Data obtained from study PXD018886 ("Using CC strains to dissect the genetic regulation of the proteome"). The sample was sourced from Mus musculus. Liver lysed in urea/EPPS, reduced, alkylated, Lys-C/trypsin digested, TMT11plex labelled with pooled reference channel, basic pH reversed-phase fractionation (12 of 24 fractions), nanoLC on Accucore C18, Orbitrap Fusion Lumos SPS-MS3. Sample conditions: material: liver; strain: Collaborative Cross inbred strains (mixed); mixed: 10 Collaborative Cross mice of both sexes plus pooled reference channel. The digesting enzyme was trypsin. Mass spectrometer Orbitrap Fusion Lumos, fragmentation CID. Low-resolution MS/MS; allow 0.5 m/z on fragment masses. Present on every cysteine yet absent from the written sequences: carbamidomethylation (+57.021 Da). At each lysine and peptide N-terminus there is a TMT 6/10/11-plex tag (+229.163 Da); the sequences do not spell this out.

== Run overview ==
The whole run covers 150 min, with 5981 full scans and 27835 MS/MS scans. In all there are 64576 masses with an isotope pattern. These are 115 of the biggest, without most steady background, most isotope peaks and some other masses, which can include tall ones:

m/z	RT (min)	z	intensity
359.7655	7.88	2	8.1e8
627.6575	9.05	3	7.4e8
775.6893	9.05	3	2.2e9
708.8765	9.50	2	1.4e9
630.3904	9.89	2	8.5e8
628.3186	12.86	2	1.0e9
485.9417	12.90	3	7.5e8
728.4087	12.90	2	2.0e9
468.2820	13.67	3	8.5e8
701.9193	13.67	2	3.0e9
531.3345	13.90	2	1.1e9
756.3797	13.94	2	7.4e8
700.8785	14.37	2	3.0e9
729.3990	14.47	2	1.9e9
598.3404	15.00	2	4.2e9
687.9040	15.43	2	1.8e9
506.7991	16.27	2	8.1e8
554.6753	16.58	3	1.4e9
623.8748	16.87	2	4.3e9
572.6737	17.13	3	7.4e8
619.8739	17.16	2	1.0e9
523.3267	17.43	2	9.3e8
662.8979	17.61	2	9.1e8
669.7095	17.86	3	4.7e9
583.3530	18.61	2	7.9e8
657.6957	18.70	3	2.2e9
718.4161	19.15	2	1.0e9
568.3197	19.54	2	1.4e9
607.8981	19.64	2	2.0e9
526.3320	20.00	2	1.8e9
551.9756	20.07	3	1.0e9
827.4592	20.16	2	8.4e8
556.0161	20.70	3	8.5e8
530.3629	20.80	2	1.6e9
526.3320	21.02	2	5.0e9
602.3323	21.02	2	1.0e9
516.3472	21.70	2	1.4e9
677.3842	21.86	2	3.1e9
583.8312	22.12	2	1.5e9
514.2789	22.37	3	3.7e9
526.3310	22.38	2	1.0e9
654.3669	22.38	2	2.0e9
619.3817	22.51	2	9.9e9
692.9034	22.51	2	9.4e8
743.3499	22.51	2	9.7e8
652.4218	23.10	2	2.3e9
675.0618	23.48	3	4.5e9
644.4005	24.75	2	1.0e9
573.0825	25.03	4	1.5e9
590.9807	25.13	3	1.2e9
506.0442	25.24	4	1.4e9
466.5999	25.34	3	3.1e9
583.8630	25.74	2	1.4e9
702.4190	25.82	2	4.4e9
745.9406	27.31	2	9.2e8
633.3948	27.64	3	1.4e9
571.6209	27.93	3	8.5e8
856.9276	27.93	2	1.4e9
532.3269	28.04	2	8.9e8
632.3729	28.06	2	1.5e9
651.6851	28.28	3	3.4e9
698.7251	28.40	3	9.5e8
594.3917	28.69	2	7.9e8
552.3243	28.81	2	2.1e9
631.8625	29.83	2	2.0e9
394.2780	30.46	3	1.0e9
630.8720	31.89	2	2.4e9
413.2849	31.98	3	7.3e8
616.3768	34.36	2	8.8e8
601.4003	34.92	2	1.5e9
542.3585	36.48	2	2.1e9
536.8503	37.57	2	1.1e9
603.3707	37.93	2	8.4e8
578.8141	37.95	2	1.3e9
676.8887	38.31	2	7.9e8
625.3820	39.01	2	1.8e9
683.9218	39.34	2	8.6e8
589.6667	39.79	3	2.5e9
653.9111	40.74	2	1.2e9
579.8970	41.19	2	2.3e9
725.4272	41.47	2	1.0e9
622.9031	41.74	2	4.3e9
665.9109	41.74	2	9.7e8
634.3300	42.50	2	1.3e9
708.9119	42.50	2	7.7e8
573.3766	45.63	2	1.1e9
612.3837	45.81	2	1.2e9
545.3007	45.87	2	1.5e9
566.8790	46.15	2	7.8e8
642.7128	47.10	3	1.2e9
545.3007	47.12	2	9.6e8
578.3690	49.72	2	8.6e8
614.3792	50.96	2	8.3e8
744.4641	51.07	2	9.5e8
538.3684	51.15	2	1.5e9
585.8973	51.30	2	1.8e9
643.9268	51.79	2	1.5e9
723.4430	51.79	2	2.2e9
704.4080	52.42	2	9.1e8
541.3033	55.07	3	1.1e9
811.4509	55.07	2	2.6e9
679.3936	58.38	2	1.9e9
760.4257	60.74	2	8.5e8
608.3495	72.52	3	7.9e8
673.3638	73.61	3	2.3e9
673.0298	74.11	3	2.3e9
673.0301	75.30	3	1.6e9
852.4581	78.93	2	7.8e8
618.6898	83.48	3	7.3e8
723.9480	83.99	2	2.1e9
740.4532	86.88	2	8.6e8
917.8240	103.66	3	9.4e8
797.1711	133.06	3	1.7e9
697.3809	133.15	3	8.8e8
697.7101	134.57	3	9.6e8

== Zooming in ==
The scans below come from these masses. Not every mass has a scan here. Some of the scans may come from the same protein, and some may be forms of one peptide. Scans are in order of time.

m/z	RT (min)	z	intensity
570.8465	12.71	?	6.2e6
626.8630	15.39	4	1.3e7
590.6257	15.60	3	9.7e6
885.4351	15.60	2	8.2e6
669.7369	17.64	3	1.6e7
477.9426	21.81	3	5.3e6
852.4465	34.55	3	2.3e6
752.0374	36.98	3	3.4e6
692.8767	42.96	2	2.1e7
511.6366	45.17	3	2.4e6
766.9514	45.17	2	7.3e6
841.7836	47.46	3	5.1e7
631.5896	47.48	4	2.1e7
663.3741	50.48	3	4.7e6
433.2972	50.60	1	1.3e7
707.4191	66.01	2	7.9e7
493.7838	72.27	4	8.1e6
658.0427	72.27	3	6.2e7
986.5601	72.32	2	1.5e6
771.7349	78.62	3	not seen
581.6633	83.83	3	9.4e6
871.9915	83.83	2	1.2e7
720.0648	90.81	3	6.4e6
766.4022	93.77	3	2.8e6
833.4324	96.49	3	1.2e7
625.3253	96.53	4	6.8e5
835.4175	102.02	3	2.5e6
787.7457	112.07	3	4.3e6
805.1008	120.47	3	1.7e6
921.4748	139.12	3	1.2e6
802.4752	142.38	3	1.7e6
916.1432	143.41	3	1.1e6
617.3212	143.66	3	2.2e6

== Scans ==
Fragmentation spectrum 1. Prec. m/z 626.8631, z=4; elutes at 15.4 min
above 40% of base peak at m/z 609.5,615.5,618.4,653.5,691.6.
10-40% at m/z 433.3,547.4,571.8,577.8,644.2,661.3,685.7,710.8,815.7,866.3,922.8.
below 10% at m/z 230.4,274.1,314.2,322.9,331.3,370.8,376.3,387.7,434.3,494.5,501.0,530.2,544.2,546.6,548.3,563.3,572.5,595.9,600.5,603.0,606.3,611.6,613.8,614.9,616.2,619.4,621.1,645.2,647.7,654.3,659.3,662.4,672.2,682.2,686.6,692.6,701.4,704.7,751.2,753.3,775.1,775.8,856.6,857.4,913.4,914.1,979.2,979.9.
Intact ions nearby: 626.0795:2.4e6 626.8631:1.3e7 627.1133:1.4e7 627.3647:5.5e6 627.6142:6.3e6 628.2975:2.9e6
Interpreted peaks: y1 376.3 | y2 433.3 | y3 547.4 | y4 661.3 | y9^2+ 603.0 | b8^2+ 701.4 | b10^2+ 815.7 | b11^2+ 866.3 | b11^3+ 577.8 | b12^2+ 922.8 | b13^3+ 653.5 | b14^3+ 691.6 | b6^2+ or b12^3+ 615.5 | y2 isotope 434.3 | y3 isotope 548.3 | y4 isotope 662.4
Suggested sequence: ERKDEIATVETINNGK (confidence 99%)
From: 4-trimethylaminobutyraldehyde dehydrogenase (Aldh9a1, Q9JLJ2)

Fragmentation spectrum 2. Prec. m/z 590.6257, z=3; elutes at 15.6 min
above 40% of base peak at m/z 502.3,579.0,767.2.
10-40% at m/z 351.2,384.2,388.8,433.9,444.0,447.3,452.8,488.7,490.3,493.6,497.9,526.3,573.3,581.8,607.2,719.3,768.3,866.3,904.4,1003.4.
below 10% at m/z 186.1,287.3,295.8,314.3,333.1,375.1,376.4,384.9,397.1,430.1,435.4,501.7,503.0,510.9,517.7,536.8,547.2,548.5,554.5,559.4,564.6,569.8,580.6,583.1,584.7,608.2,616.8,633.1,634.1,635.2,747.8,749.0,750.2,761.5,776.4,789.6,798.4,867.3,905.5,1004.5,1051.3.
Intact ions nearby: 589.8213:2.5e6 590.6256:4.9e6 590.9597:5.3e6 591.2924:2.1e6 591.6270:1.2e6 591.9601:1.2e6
Interpreted peaks: y3 333.1 | y4 447.3 | y5 607.2 | y6 767.2 | y6^2+ 384.2 | y7 866.3 | y7^2+ 433.9 | y8^2+ 497.9 | y9 1051.3 | y9^2+ 526.3 | b2 490.3 | b5 776.4 | b5^2+ 388.8 | b6 904.4 | b6^2+ 452.8 | b7 1003.4 | b7^2+ 502.3 | b11^2+ 747.8 | b12^2+ 798.4 | y4-NH3 430.1 | y6-NH3 750.2 | y8-H2O^2+ 488.7 | y9-NH3^2+ or y9-H2O^2+ 517.7 | b8-H2O^2+ or b3-H2O 573.3 | b4 or b10^2+ 719.3 | y5 isotope 608.2 | y6 isotope 768.3 | y7 isotope 867.3 | b6 isotope 905.5 | b7 isotope 1004.5
Suggested sequence: FLTQGQVCCNGTR (confidence 99%)
From: 4-trimethylaminobutyraldehyde dehydrogenase (Aldh9a1, Q9JLJ2)

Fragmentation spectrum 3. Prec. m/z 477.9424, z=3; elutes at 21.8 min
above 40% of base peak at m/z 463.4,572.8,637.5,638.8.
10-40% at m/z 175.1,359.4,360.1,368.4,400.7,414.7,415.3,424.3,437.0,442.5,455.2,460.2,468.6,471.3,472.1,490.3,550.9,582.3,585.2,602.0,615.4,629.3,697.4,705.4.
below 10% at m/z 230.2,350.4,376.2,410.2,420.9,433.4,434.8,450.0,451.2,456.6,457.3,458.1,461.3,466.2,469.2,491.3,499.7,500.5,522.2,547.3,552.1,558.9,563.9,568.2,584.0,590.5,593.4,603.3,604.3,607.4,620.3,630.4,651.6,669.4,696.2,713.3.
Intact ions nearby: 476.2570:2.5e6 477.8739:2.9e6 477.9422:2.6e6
Interpreted peaks: y1 175.1 | y5 585.2 | y6 713.3 | b3 471.3 | b9^2+ 572.8 | b10^2+ 629.3 | b6-H2O^2+ 415.3 | parent-H2O^3+ 472.1
Suggested sequence: GLAPEQPVTLR plus a sodium ion in place of a proton (+21.982 Da), site not determined (confidence 40%); alternatively another sequence or form (confidence 60%)
From: Acyl-coenzyme A thioesterase 2, mitochondrial (Acot2, Q9QYR9) (or a close relative), if the peptide is right

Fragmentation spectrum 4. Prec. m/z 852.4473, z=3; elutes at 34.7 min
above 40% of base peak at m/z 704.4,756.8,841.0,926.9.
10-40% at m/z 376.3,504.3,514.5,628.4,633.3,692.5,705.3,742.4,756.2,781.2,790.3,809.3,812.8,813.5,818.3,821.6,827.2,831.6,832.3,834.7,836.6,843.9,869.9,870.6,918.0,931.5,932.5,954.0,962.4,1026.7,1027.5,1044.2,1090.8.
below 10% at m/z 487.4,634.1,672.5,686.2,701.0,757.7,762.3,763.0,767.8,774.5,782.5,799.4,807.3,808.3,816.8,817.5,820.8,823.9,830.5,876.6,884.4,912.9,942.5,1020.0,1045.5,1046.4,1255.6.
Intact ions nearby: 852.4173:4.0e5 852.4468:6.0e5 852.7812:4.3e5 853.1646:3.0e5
Interpreted peaks: y1 376.3 | y2 504.3 | y3 633.3 | y4 704.4 | y5 817.5 | y6 931.5 | y13^2+ 942.5 | b5 809.3 | b6 1027.5 | b6^2+ 514.5 | b8 1255.6 | b8^2+ 628.4 | b9^2+ 692.5 | b10^2+ 756.8 | b11^2+ 812.8 | b12^2+ 869.9 | b13^2+ 926.9 | b14^2+ 962.4 | b15^2+ 1026.7 | y2-NH3 487.4 | y5-H2O 799.4 | b16^2+ or y16-H2O^2+ 1090.8 | y6 isotope 932.5
Suggested sequence: QAQDHW(diox)LDQQLNIAEQK (confidence 90%)
From: Serine/threonine-protein phosphatase CPPED1 (Cpped1, Q8BFS6)

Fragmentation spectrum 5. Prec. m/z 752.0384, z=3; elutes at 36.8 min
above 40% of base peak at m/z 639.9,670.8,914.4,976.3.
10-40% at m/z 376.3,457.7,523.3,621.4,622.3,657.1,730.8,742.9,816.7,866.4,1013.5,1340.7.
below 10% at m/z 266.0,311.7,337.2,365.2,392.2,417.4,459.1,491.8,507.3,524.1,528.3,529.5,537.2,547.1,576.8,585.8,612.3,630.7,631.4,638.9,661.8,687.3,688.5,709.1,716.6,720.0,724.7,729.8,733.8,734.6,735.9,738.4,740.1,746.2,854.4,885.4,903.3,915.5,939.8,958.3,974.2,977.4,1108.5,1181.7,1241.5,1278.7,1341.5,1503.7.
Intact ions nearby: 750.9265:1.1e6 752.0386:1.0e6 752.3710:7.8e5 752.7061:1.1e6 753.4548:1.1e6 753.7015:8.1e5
Interpreted peaks: y2 523.3 | y3 622.3 | y3^2+ 311.7 | y5 914.4 | y5^2+ 457.7 | y6 1013.5 | y6^2+ 507.3 | y8 1181.7 | y9 1278.7 | y9^2+ 639.9 | y10^2+ 720.0 | y13^2+ 854.4 | b3 547.1 | b7 976.3 | b8^2+ 537.2 | b9^2+ 585.8 | b10 1241.5 | b10^2+ 621.4 | b11 1340.7 | b11^2+ 670.8 | b12 1503.7 | b13^2+ 816.7 | b14^2+ 866.4 | b7-H2O 958.3 | b8-H2O^2+ 528.3 | b9-H2O^2+ 576.8 | b10-H2O^2+ 612.3 | b11-H2O^2+ 661.8 | y1 or y4^2+ 376.3 | y2 isotope 524.1 | y5 isotope 915.5 | b7 isotope 977.4 | b11 isotope 1341.5
Suggested sequence: MDAPDGCPPAVYEVM(ox)K (confidence 99%)
From: Tyrosine-protein kinase CSK (Csk, P41241)

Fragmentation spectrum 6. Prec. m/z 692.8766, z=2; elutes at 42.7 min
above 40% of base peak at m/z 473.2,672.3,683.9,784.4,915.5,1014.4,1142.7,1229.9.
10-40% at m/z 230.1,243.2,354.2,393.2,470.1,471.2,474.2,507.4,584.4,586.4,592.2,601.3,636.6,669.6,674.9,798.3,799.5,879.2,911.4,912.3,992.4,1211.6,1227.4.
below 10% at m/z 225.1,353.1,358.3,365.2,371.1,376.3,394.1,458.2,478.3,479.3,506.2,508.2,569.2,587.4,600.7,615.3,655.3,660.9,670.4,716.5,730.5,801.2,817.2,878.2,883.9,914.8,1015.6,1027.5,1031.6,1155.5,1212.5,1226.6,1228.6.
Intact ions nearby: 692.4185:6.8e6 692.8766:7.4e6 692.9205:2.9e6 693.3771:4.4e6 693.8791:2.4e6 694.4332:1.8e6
Interpreted peaks: y2 243.2 | y3 371.1 | y4 470.1 | y5 601.3 | y6 730.5 | y7 801.2 | y9 1027.5 | b1 358.3 | b2 471.2 | b3 584.4 | b4 655.3 | b5 784.4 | b6 915.5 | b7 1014.4 | b8 1142.7 | b9 1229.9 | y2-H2O 225.1 | y3-H2O 353.1 | y3-NH3 354.2 | b9-H2O 1211.6 | parent-H2O^2+ 683.9 | b7 isotope 1015.6 | b9-H2O isotope 1212.5
Suggested sequence: QLLAEMVQSH (confidence 99%)
From: von Willebrand factor A domain-containing protein 8 (Vwa8, Q8CC88)

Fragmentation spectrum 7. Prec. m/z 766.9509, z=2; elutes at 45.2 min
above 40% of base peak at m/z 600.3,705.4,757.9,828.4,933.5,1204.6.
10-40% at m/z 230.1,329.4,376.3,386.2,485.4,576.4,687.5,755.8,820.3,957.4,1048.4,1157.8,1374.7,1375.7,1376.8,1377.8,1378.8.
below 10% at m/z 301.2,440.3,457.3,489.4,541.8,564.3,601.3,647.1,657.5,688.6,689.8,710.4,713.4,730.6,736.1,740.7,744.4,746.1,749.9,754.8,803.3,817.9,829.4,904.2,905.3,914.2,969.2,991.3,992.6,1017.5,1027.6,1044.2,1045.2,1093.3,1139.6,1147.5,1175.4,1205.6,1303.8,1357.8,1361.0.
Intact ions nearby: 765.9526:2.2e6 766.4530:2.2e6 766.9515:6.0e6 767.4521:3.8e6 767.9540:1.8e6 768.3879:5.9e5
Interpreted peaks: y1 376.3 | y2 489.4 | y3 576.4 | y4 705.4 | y5 820.3 | y6 933.5 | y7 1048.4 | y8 1147.5 | y9 1204.6 | b1 329.4 | b2 386.2 | b3 485.4 | b4 600.3 | b5 713.4 | b6 828.4 | b7 957.4 | y4-H2O 687.5 | y5-NH3 803.3 | b9-H2O 1139.6 | a1 301.2 | a3 457.3 | parent-H2O^2+ 757.9 | b4 isotope 601.3 | b6 isotope 829.4 | y9 isotope 1205.6
Suggested sequence: VGVDLDESLK (confidence 99%)
From: Sodium/hydrogen exchanger 9 (Slc9a9, Q8BZ00)

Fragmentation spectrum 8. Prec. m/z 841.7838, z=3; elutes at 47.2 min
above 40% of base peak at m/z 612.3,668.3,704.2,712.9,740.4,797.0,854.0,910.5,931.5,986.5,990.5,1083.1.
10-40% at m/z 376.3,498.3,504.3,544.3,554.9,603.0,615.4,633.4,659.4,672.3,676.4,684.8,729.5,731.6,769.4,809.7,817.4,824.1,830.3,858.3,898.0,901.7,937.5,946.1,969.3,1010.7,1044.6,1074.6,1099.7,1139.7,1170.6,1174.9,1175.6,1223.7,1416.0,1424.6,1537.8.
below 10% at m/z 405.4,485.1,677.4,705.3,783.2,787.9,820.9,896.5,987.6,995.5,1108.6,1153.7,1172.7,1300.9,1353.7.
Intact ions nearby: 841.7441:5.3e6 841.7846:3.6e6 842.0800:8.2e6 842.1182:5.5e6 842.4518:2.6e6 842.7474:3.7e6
Against scan 4, this peptide measures about 31.99 Da lighter. Shared peaks include scan 4's b5, y1, y2, y3, y4, y5 and y6. Moved by the same mass, divided by the ion's charge: that scan's b6 to 995.5, b6^2+ to 498.3, b8 to 1223.7, b8^2+ to 612.3, b9^2+ to 676.4.
Interpreted peaks: y1 376.3 | y2 504.3 | y3 633.4 | y4 704.2 | y5 817.4 | y6 931.5 | y7 1044.6 | y8 1172.7 | y9 1300.9 | y12^2+ 858.3 | b4 672.3 | b5 809.7 | b5^2+ 405.4 | b6 995.5 | b6^2+ 498.3 | b7 1108.6 | b7^2+ 554.9 | b8 1223.7 | b8^2+ 612.3 | b9^2+ 676.4 | b10^2+ 740.4 | b11^2+ 797.0 | b12^2+ 854.0 | b13^2+ 910.5 | b14^2+ 946.1 | b15^2+ 1010.7 | y3-H2O 615.4 | b11-H2O^2+ 787.9 | b13-H2O^2+ 901.7 | b16^2+ or y16-H2O^2+ 1074.6 | y4 isotope 705.3
Suggested sequence: QAQDHWLDQQLNIAEQK (confidence 99%)
From: Serine/threonine-protein phosphatase CPPED1 (Cpped1, Q8BFS6)

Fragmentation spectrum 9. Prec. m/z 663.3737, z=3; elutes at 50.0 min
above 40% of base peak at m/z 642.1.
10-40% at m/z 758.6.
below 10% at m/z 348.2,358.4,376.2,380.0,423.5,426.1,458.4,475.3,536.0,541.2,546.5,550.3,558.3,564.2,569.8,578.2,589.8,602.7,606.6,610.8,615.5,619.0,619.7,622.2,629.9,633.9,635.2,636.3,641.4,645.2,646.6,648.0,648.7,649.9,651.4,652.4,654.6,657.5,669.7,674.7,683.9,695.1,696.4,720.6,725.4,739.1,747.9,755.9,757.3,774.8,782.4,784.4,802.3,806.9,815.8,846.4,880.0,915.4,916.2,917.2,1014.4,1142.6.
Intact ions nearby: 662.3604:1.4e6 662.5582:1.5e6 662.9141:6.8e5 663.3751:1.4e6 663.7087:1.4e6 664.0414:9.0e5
Compared with scan 6, the neutral mass is about 603.36 Da heavier. Shared peaks include that scan's b5, b6, b7 and b8. Shifted by that mass: scan 6's y2 to 846.4 (y5 here).
Interpreted peaks: y1 376.2 | y2 475.3 | y5 846.4 | y8^2+ 602.7 | y12^2+ 815.8 | b5 784.4 | b6 915.4 | b7 1014.4 | b8 1142.6 | b10^2+ 683.9 | b11^2+ 757.3 | b6 isotope 916.2
Suggested sequence: QLLAEMVQSHM(ox)VK (confidence 99%)
From: von Willebrand factor A domain-containing protein 8 (Vwa8, Q8CC88)

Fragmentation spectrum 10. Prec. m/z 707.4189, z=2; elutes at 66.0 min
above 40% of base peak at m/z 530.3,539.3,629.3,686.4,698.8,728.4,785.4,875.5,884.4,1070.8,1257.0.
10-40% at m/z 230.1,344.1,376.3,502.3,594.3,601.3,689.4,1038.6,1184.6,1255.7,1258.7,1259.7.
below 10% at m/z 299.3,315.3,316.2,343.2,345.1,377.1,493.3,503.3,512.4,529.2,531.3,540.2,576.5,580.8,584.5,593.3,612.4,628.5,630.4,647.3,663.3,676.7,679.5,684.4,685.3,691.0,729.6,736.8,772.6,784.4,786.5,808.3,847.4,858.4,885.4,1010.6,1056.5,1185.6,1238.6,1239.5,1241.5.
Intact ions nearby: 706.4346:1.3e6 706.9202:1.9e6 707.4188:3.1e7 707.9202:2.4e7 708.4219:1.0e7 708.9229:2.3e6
Interpreted peaks: y1 376.3 | y2 539.3 | y3 686.4 | y4 785.4 | y5 884.4 | b1 344.1 | b2 530.3 | b3 629.3 | b4 728.4 | b5 875.5 | b6 1038.6 | b3-NH3 612.4 | a1 316.2 | a2 502.3 | a3 601.3 | a5 847.4 | a6 1010.6 | parent-H2O^2+ 698.8 | b2 isotope 531.3 | y2 isotope 540.2 | b3 isotope 630.4 | b4 isotope 729.6 | y4 isotope 786.5 | y5 isotope 885.4
Suggested sequence: NWVVFYK (confidence 99%)
From: von Willebrand factor A domain-containing protein 8 (Vwa8, Q8CC88)

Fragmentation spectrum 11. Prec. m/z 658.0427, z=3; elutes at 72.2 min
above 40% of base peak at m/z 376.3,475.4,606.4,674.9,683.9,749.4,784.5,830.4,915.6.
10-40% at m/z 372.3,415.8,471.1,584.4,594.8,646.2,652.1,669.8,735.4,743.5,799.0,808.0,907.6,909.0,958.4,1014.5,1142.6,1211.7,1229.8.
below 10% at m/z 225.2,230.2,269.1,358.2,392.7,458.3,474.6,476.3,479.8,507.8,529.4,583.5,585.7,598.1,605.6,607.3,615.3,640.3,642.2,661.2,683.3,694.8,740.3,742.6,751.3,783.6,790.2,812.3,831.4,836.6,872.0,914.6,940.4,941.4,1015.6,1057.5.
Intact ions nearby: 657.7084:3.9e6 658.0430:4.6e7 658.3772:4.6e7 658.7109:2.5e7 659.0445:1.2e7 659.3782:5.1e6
Against scan 9, this peptide measures about 15.99 Da lighter. Shared peaks include that scan's b5, b6, b7, b8, b10^2+, y1 and y2. Shifted by that mass, divided by the ion's charge: that scan's b11^2+ to 749.4, y5 to 830.4, y8^2+ to 594.8, y12^2+ to 808.0.
Interpreted peaks: y1 376.3 | y2 475.4 | y3 606.4 | y4 743.5 | y4^2+ 372.3 | y5 830.4 | y5^2+ 415.8 | y6^2+ 479.8 | y7 1057.5 | y7^2+ 529.4 | y8^2+ 594.8 | y10^2+ 694.8 | y11^2+ 751.3 | y12^2+ 808.0 | b3 584.4 | b5 784.5 | b6 915.6 | b7 1014.5 | b7^2+ 507.8 | b8 1142.6 | b9 1229.8 | b9^2+ 615.3 | b10^2+ 683.9 | b11^2+ 749.4 | b12^2+ 799.0 | y11-H2O^2+ 742.6 | b9-H2O 1211.7 | b10-H2O^2+ 674.9 | b6^2+ or y2-NH3 458.3 | parent-H2O^3+ 652.1 | y2 isotope 476.3 | y3 isotope 607.3 | y5 isotope 831.4 | b7 isotope 1015.6
Suggested sequence: QLLAEMVQSHMVK (confidence 99%)
From: von Willebrand factor A domain-containing protein 8 (Vwa8, Q8CC88)

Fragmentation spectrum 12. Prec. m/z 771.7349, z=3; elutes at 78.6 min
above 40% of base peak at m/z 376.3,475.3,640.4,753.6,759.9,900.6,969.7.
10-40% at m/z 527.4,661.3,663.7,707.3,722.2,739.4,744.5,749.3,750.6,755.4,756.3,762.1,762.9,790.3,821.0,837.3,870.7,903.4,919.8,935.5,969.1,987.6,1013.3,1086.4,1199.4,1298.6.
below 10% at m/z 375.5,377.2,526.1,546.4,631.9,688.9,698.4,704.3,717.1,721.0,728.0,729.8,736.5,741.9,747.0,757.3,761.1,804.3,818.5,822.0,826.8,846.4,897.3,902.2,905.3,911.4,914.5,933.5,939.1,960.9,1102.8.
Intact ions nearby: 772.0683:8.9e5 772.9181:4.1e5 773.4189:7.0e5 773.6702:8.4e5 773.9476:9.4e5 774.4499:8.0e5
Interpreted peaks: y1 376.3 | y2 475.3 | y3 546.4 | y4 661.3 | y5 790.3 | y7^2+ 526.1 | y9^2+ 663.7 | y10^2+ 707.3 | y12^2+ 837.3 | b3 527.4 | b4 640.4 | b6 900.6 | b7 987.6 | b9^2+ 631.9 | b10^2+ 688.9 | b11^2+ 762.9 | b12^2+ 826.8 | b14^2+ 919.8 | b15^2+ 969.7 | y10-H2O^2+ 698.4 | b5 or b11-H2O^2+ 753.6 | y1 isotope 377.2
Suggested sequence: SPLIIFSDCNM(ox)EN(deam)AVK (confidence 99%)
From: 4-trimethylaminobutyraldehyde dehydrogenase (Aldh9a1, Q9JLJ2)

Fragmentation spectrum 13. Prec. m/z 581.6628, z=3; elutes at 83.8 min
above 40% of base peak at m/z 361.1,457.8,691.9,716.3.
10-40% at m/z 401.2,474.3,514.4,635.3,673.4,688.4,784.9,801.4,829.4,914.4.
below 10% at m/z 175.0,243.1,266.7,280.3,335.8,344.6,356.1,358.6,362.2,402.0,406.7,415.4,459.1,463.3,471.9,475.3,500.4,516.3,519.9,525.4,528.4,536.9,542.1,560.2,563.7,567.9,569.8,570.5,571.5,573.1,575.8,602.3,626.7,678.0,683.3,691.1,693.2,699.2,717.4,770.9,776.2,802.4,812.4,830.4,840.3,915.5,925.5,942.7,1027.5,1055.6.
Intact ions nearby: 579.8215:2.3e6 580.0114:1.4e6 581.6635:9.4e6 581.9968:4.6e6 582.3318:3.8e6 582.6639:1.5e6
Interpreted peaks: y1 175.0 | y2 361.1 | y3 474.3 | y4 602.3 | y5 716.3 | y5^2+ 358.6 | y6 829.4 | y6^2+ 415.4 | y7^2+ 471.9 | y8 1055.6 | y8^2+ 528.4 | b2 459.1 | b3 560.2 | b4 688.4 | b5 801.4 | b5^2+ 401.2 | b6 914.4 | b6^2+ 457.8 | b7 1027.5 | b7^2+ 514.4 | b9^2+ 635.3 | b10^2+ 691.9 | b11^2+ 784.9 | y5-NH3 699.2 | y6-NH3 812.4 | y2 isotope 362.2 | y3 isotope 475.3 | y5 isotope 717.4 | b5 isotope 802.4 | y6 isotope 830.4 | b6 isotope 915.5
Suggested sequence: DNTQLLINQLWR (confidence 99%)
From: Ribosome biogenesis regulatory protein homolog (Rrs1, Q9CYH6)

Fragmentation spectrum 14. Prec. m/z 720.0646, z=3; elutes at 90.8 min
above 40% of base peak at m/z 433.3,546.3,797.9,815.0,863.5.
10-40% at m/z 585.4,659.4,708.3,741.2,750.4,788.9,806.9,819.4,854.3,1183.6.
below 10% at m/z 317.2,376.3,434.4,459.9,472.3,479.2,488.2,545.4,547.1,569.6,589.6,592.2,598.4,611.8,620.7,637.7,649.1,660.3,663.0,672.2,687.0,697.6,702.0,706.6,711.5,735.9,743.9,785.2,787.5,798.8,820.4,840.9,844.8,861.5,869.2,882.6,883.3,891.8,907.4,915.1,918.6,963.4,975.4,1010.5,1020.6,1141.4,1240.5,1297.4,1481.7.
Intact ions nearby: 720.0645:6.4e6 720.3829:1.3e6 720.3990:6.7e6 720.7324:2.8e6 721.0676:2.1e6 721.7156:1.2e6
Interpreted peaks: y1 376.3 | y2 433.3 | y3 546.3 | y4 659.4 | y6 861.5 | y7 918.6 | y7^2+ 459.9 | y8^2+ 488.2 | y10^2+ 598.4 | y13^2+ 743.9 | y14^2+ 787.5 | b2 472.3 | b3 585.4 | b5 819.4 | b7 963.4 | b8 1020.6 | b9 1183.6 | b9^2+ 592.2 | b10 1240.5 | b13^2+ 750.4 | b14^2+ 806.9 | b15^2+ 863.5 | b13-H2O 1481.7 | b13-H2O^2+ 741.2 | b14-H2O^2+ 797.9 | b15-H2O^2+ 854.3 | b16^2+ or y16-H2O^2+ 891.8 | y2 isotope 434.4 | y4 isotope 660.3 | b5 isotope 820.4
Suggested sequence: EIISFGSGYGGN(deam)SLLGK (confidence 95%)
From: Phosphoenolpyruvate carboxykinase, cytosolic [GTP] (Pck1, Q9Z2V4)

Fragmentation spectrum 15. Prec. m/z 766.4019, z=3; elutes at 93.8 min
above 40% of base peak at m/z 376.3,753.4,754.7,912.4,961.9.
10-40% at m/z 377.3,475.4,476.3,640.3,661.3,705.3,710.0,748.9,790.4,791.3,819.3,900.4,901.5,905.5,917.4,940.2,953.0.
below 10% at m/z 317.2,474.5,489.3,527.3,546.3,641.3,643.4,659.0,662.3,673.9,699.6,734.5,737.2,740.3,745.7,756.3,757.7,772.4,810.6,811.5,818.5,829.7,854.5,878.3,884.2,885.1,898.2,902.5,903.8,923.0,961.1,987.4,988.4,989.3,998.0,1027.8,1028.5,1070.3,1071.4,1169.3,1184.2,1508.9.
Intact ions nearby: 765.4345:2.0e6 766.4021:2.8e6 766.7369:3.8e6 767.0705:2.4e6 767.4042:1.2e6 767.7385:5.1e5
Compared with scan 12, this peptide measures about 16.00 Da lighter. Shared peaks include scan 12's b3, b4, b6, y1, y2, y3, y4 and y5. Shifted by that mass, divided by the ion's charge: that scan's b11^2+ to 754.7, b15^2+ to 961.9.
Interpreted peaks: y1 376.3 | y2 475.4 | y3 546.3 | y4 661.3 | y5 790.4 | b1 317.2 | b3 527.3 | b4 640.3 | b5 753.4 | b6 900.4 | b11^2+ 754.7 | b12^2+ 819.3 | b14^2+ 912.4 | b15^2+ 961.9 | y4-H2O 643.4 | y5-H2O 772.4 | b11-H2O^2+ or b11-NH3^2+ 745.7 | y1 isotope 377.3 | y2 isotope 476.3 | b4 isotope 641.3 | y4 isotope 662.3
Suggested sequence: SPLIIFSDCNMEN(deam)AVK (confidence 90%); alternatively SPLIIFSDCN(deam)MENAVK (confidence 5%)
From: 4-trimethylaminobutyraldehyde dehydrogenase (Aldh9a1, Q9JLJ2)

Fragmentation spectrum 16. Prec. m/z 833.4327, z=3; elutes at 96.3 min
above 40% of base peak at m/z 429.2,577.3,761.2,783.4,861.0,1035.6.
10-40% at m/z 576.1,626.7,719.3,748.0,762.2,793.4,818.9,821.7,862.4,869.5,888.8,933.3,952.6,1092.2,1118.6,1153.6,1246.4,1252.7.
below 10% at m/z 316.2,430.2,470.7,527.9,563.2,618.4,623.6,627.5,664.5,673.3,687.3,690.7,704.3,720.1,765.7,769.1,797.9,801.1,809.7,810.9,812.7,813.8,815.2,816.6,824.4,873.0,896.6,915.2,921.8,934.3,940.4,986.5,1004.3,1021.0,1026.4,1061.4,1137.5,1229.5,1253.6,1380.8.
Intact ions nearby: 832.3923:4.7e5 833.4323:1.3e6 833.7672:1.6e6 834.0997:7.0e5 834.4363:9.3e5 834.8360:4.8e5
Interpreted peaks: y4 576.1 | y5 704.3 | y6 761.2 | y7 862.4 | y8 933.3 | y9 1004.3 | y10 1061.4 | y12 1246.4 | y12^2+ 623.6 | y13^2+ 673.3 | b3 429.2 | b7 793.4 | b8 940.4 | b10 1153.6 | b10^2+ 577.3 | b11 1252.7 | b11^2+ 626.7 | b12 1380.8 | b12^2+ 690.7 | b13^2+ 719.3 | b14^2+ 748.0 | b15^2+ 783.4 | b16^2+ 818.9 | b17^2+ 869.5 | b21^2+ 1092.2 | y5-NH3 687.3 | y8-H2O 915.2 | y9-H2O 986.5 | b18-H2O^2+ 888.8 | y20^2+ or b20^2+ 1035.6 | b3 isotope 430.2 | y6 isotope 762.2 | y8 isotope 934.3 | b11 isotope 1253.6
Suggested sequence: AGAPPGLFNVVQGGAATGQFLCH (confidence 99%)
From: 4-trimethylaminobutyraldehyde dehydrogenase (Aldh9a1, Q9JLJ2)

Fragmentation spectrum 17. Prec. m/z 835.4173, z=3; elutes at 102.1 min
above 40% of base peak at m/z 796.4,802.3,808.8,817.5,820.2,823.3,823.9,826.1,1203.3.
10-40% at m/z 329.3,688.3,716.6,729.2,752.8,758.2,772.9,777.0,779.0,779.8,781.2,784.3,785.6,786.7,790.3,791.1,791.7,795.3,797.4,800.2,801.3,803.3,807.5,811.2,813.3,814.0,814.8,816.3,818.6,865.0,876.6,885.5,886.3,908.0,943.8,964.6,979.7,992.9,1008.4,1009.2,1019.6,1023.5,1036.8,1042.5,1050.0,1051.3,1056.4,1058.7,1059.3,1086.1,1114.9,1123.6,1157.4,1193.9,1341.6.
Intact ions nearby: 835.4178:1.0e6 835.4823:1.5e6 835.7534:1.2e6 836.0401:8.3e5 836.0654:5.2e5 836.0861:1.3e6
Interpreted peaks: none made
Suggested sequence: no confident match

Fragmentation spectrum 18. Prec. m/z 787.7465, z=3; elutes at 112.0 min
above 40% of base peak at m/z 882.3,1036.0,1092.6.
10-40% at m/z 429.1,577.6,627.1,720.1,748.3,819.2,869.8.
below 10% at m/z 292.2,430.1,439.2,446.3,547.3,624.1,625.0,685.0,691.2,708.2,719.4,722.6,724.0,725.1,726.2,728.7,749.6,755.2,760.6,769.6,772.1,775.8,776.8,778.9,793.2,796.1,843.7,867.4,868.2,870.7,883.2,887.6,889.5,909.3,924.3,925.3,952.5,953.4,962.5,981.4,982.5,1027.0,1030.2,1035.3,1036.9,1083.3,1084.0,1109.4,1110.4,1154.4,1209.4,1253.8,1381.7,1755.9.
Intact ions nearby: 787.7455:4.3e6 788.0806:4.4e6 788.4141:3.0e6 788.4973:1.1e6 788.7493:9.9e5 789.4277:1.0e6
Relative to scan 16, this peptide measures about 137.06 Da lighter. Recurring here: scan 16's b3, b7, b10^2+, b11^2+, b13^2+, b14^2+, b16^2+ and b17^2+. Shifted by that mass: scan 16's y4 to 439.2 (y3 here), y6 to 624.1 (y5 here), y7 to 725.1 (y6 here), y8 to 796.1 (y7 here), y9 to 867.4 (y8 here).
Interpreted peaks: y3 439.2 | y5 624.1 | y6 725.1 | y7 796.1 | y8 867.4 | y9 924.3 | y10 981.4 | y11 1109.4 | b3 429.1 | b7 793.2 | b10^2+ 577.6 | b11^2+ 627.1 | b13^2+ 719.4 | b14^2+ 748.3 | b16^2+ 819.2 | b17^2+ 869.8 | b20^2+ 1036.0 | y6-NH3 708.2 | b3 isotope 430.1 | y5 isotope 625.0
Suggested sequence: AGAPPGLFNVVQGGAATGQFLC (confidence 99%)
From: 4-trimethylaminobutyraldehyde dehydrogenase (Aldh9a1, Q9JLJ2)

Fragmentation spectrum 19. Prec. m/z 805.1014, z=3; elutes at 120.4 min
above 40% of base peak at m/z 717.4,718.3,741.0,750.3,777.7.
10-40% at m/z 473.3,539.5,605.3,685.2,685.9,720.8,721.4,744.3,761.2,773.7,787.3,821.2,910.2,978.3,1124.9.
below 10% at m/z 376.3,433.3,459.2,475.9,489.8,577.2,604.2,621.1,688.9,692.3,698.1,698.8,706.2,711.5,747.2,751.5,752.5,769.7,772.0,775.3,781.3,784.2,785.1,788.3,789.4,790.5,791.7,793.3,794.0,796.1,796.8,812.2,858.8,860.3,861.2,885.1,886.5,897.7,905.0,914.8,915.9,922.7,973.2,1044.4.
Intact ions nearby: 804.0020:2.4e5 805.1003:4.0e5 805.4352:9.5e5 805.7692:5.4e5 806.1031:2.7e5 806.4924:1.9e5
Interpreted peaks: y4 459.2 | y7 860.3 | y9 1044.4 | b7^2+ 489.8 | b8^2+ 539.5 | b9^2+ 621.1 | b10^2+ 685.9 | b11^2+ 720.8 | b12^2+ 777.7 | b13^2+ 821.2 | b15^2+ 978.3 | b17^3+ 717.4 | b18^2+ 1124.9 | b13-H2O^2+ 812.2 | b14-H2O^2+ 905.0 | b18^3+ or b5-H2O 750.3
Suggested sequence: RPEGVPLVYEALSWQHGVF (confidence 99%)
From: Phosphoenolpyruvate carboxykinase, cytosolic [GTP] (Pck1, Q9Z2V4)

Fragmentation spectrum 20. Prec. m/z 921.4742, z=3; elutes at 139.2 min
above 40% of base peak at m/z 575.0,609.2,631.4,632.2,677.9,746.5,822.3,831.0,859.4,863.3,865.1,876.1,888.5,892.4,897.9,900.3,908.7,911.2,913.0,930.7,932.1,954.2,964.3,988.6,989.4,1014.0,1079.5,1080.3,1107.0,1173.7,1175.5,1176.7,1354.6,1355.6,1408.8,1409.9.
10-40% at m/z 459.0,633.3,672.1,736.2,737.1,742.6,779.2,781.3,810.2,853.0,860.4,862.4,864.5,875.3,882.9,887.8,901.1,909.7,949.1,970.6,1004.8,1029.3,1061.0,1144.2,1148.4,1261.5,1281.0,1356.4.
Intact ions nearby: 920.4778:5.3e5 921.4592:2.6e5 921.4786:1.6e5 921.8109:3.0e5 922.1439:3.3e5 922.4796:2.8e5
Interpreted peaks: y5 609.2 | y6 737.1 | y7 900.3 | y11 1354.6 | y11^2+ 677.9 | y12^2+ 742.6 | b5 746.5 | b6 859.4 | b8 1079.5 | b11 1408.8 | b13^2+ 810.2 | b14^2+ 875.3 | b15^2+ 932.1 | b6 isotope 860.4 | y7 isotope 901.1 | y11 isotope 1355.6 | b11 isotope 1409.9
Suggested sequence: NFAALLGYSIEPIMLYQDM(ox)TAR (confidence 90%)
From: von Willebrand factor A domain-containing protein 8 (Vwa8, Q8CC88)

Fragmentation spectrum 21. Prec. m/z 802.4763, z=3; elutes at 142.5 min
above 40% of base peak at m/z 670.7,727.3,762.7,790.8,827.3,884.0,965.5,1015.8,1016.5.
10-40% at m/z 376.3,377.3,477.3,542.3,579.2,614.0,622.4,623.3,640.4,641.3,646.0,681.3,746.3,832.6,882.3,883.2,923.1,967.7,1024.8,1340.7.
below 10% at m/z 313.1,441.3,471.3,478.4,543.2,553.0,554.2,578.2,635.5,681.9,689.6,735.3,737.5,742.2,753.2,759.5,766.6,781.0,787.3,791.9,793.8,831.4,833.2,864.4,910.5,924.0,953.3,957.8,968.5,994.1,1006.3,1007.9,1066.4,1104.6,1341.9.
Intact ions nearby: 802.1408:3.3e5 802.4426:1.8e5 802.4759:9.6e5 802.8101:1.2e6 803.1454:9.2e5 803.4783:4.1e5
Interpreted peaks: y1 376.3 | y2 477.3 | y3 640.4 | y5 882.3 | y7 1066.4 | b5 759.5 | b10^2+ 614.0 | b11^2+ 670.7 | b12^2+ 727.3 | b13^2+ 762.7 | b14^2+ 827.3 | b16^2+ 965.5 | b17^2+ 1015.8 | y3-H2O 622.4 | y5-H2O 864.4 | y12-H2O^2+ 766.6 | y2 isotope 478.4 | y3 isotope 641.3
Suggested sequence: PSPFTPVSALLLAEIYTK (confidence 90%)
From: 4-trimethylaminobutyraldehyde dehydrogenase (Aldh9a1, Q9JLJ2)

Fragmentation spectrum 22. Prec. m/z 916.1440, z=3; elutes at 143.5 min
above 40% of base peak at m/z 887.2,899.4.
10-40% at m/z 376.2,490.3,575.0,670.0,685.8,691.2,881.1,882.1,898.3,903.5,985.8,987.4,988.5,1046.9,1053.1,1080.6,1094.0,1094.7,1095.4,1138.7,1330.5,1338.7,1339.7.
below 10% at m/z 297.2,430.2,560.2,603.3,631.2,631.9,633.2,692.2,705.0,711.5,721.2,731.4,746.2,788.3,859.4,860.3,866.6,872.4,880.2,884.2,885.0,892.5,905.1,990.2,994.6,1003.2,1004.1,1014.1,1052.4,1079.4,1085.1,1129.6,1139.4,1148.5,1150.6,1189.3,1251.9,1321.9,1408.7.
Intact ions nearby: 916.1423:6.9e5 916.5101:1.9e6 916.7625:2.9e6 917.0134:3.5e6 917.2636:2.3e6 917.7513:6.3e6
Relative to scan 20, this peptide measures about 15.99 Da lighter. Recurring here: scan 20's b6, b8 and b11. Moved by the same mass, divided by the ion's charge: that scan's y6 to 721.2, y11 to 1338.7, y11^2+ to 670.0.
Interpreted peaks: y5^2+ 297.2 | y6 721.2 | y11 1338.7 | y11^2+ 670.0 | b4 633.2 | b6 859.4 | b8 1079.4 | b11 1408.7 | b11^2+ 705.0 | b7-NH3 899.4 | a9 1138.7 | b6 isotope 860.3 | y11 isotope 1339.7
Suggested sequence: NFAALLGYSIEPIMLYQDMTAR (confidence 90%)
From: von Willebrand factor A domain-containing protein 8 (Vwa8, Q8CC88)

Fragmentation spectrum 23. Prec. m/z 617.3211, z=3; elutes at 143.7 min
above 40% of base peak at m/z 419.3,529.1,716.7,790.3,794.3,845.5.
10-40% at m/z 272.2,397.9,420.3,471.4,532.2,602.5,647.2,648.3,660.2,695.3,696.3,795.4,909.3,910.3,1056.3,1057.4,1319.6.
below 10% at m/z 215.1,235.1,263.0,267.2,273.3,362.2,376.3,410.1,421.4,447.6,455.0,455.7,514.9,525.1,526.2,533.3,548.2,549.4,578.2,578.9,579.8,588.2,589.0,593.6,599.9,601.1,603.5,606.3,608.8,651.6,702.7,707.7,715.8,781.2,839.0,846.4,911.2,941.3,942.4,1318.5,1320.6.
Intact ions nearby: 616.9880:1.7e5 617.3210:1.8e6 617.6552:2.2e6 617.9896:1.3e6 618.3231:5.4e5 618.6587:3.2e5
Interpreted peaks: y2 272.2 | y3 419.3 | y4 532.2 | y5 647.2 | y6^2+ 397.9 | y7 941.3 | y7^2+ 471.4 | y9^2+ 578.2 | b3 548.2 | b4 695.3 | b6 909.3 | b6^2+ 455.7 | b8^2+ 602.5 | b9 1318.5 | b9^2+ 660.2 | b10^2+ 716.7 | b11^2+ 790.3 | y8^2+ or b7^2+ 529.1 | y6 or b5 794.3 | y8 or b7 1056.3 | y3 isotope 420.3 | b3 isotope 549.4
Suggested sequence: NGFFVDFFDIFPR (confidence 99%)
From: von Willebrand factor A domain-containing protein 8 (Vwa8, Q8CC88)

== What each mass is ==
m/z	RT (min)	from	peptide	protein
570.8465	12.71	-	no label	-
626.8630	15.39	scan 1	ERKDEIATVETINNGK	Aldh9a1
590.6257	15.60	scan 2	FLTQGQVCCNGTR	Aldh9a1
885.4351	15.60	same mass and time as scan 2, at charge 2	FLTQGQVCCNGTR	Aldh9a1
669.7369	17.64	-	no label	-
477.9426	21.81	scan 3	GLAPEQPVTLR with a sodium ion in place of a proton (+21.982 Da) (unlocalised) (only a guess)	Acot2 (or a close relative), if the peptide is right
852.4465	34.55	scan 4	QAQDHW(diox)LDQQLNIAEQK	Cpped1
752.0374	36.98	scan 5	MDAPDGCPPAVYEVM(ox)K	Csk
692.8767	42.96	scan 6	QLLAEMVQSH	Vwa8
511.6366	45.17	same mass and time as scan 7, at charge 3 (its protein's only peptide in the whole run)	VGVDLDESLK	Slc9a9 (rests on one peptide)
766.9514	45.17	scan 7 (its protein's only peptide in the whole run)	VGVDLDESLK	Slc9a9 (rests on one peptide)
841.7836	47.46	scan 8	QAQDHWLDQQLNIAEQK	Cpped1
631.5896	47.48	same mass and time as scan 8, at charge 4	QAQDHWLDQQLNIAEQK	Cpped1
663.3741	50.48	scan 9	QLLAEMVQSHM(ox)VK	Vwa8
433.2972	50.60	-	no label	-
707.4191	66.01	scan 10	NWVVFYK	Vwa8
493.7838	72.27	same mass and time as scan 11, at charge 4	QLLAEMVQSHMVK	Vwa8
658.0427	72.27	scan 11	QLLAEMVQSHMVK	Vwa8
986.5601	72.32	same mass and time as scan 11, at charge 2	QLLAEMVQSHMVK	Vwa8
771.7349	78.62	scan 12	SPLIIFSDCNM(ox)EN(deam)AVK	Aldh9a1
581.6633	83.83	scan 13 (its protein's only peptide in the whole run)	DNTQLLINQLWR	Rrs1 (rests on one peptide)
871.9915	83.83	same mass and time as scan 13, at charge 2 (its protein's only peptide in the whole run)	DNTQLLINQLWR	Rrs1 (rests on one peptide)
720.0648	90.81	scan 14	EIISFGSGYGGN(deam)SLLGK	Pck1
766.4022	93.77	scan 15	SPLIIFSDCNMEN(deam)AVK (site uncertain)	Aldh9a1
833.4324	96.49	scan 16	AGAPPGLFNVVQGGAATGQFLCH	Aldh9a1
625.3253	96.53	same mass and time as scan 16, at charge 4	AGAPPGLFNVVQGGAATGQFLCH	Aldh9a1
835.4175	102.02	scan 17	no label	-
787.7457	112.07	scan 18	AGAPPGLFNVVQGGAATGQFLC	Aldh9a1
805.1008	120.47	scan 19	RPEGVPLVYEALSWQHGVF	Pck1
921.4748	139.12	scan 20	NFAALLGYSIEPIMLYQDM(ox)TAR	Vwa8
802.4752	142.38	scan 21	PSPFTPVSALLLAEIYTK	Aldh9a1
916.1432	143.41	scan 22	NFAALLGYSIEPIMLYQDMTAR	Vwa8
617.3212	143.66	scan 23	NGFFVDFFDIFPR	Vwa8

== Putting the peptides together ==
- Scans 1, 2, 12, 15, 16, 18 and 21: 6 peptides of 4-trimethylaminobutyraldehyde dehydrogenase (Aldh9a1, Q9JLJ2). These scans cover residues 86-101, 181-221, 259-274 and 281-293 of its 494 residues.
- Scans 6, 9, 10, 11, 20, 22 and 23: 5 peptides of von Willebrand factor A domain-containing protein 8 (Vwa8, Q8CC88). These scans cover residues 428-440, 458-479, 1146-1158 and 1237-1243 of its 1905 residues.
- Scans 14 and 19: 2 peptides of Phosphoenolpyruvate carboxykinase, cytosolic [GTP] (Pck1, Q9Z2V4). These scans cover residues 227-243 and 437-455 of its 622 residues.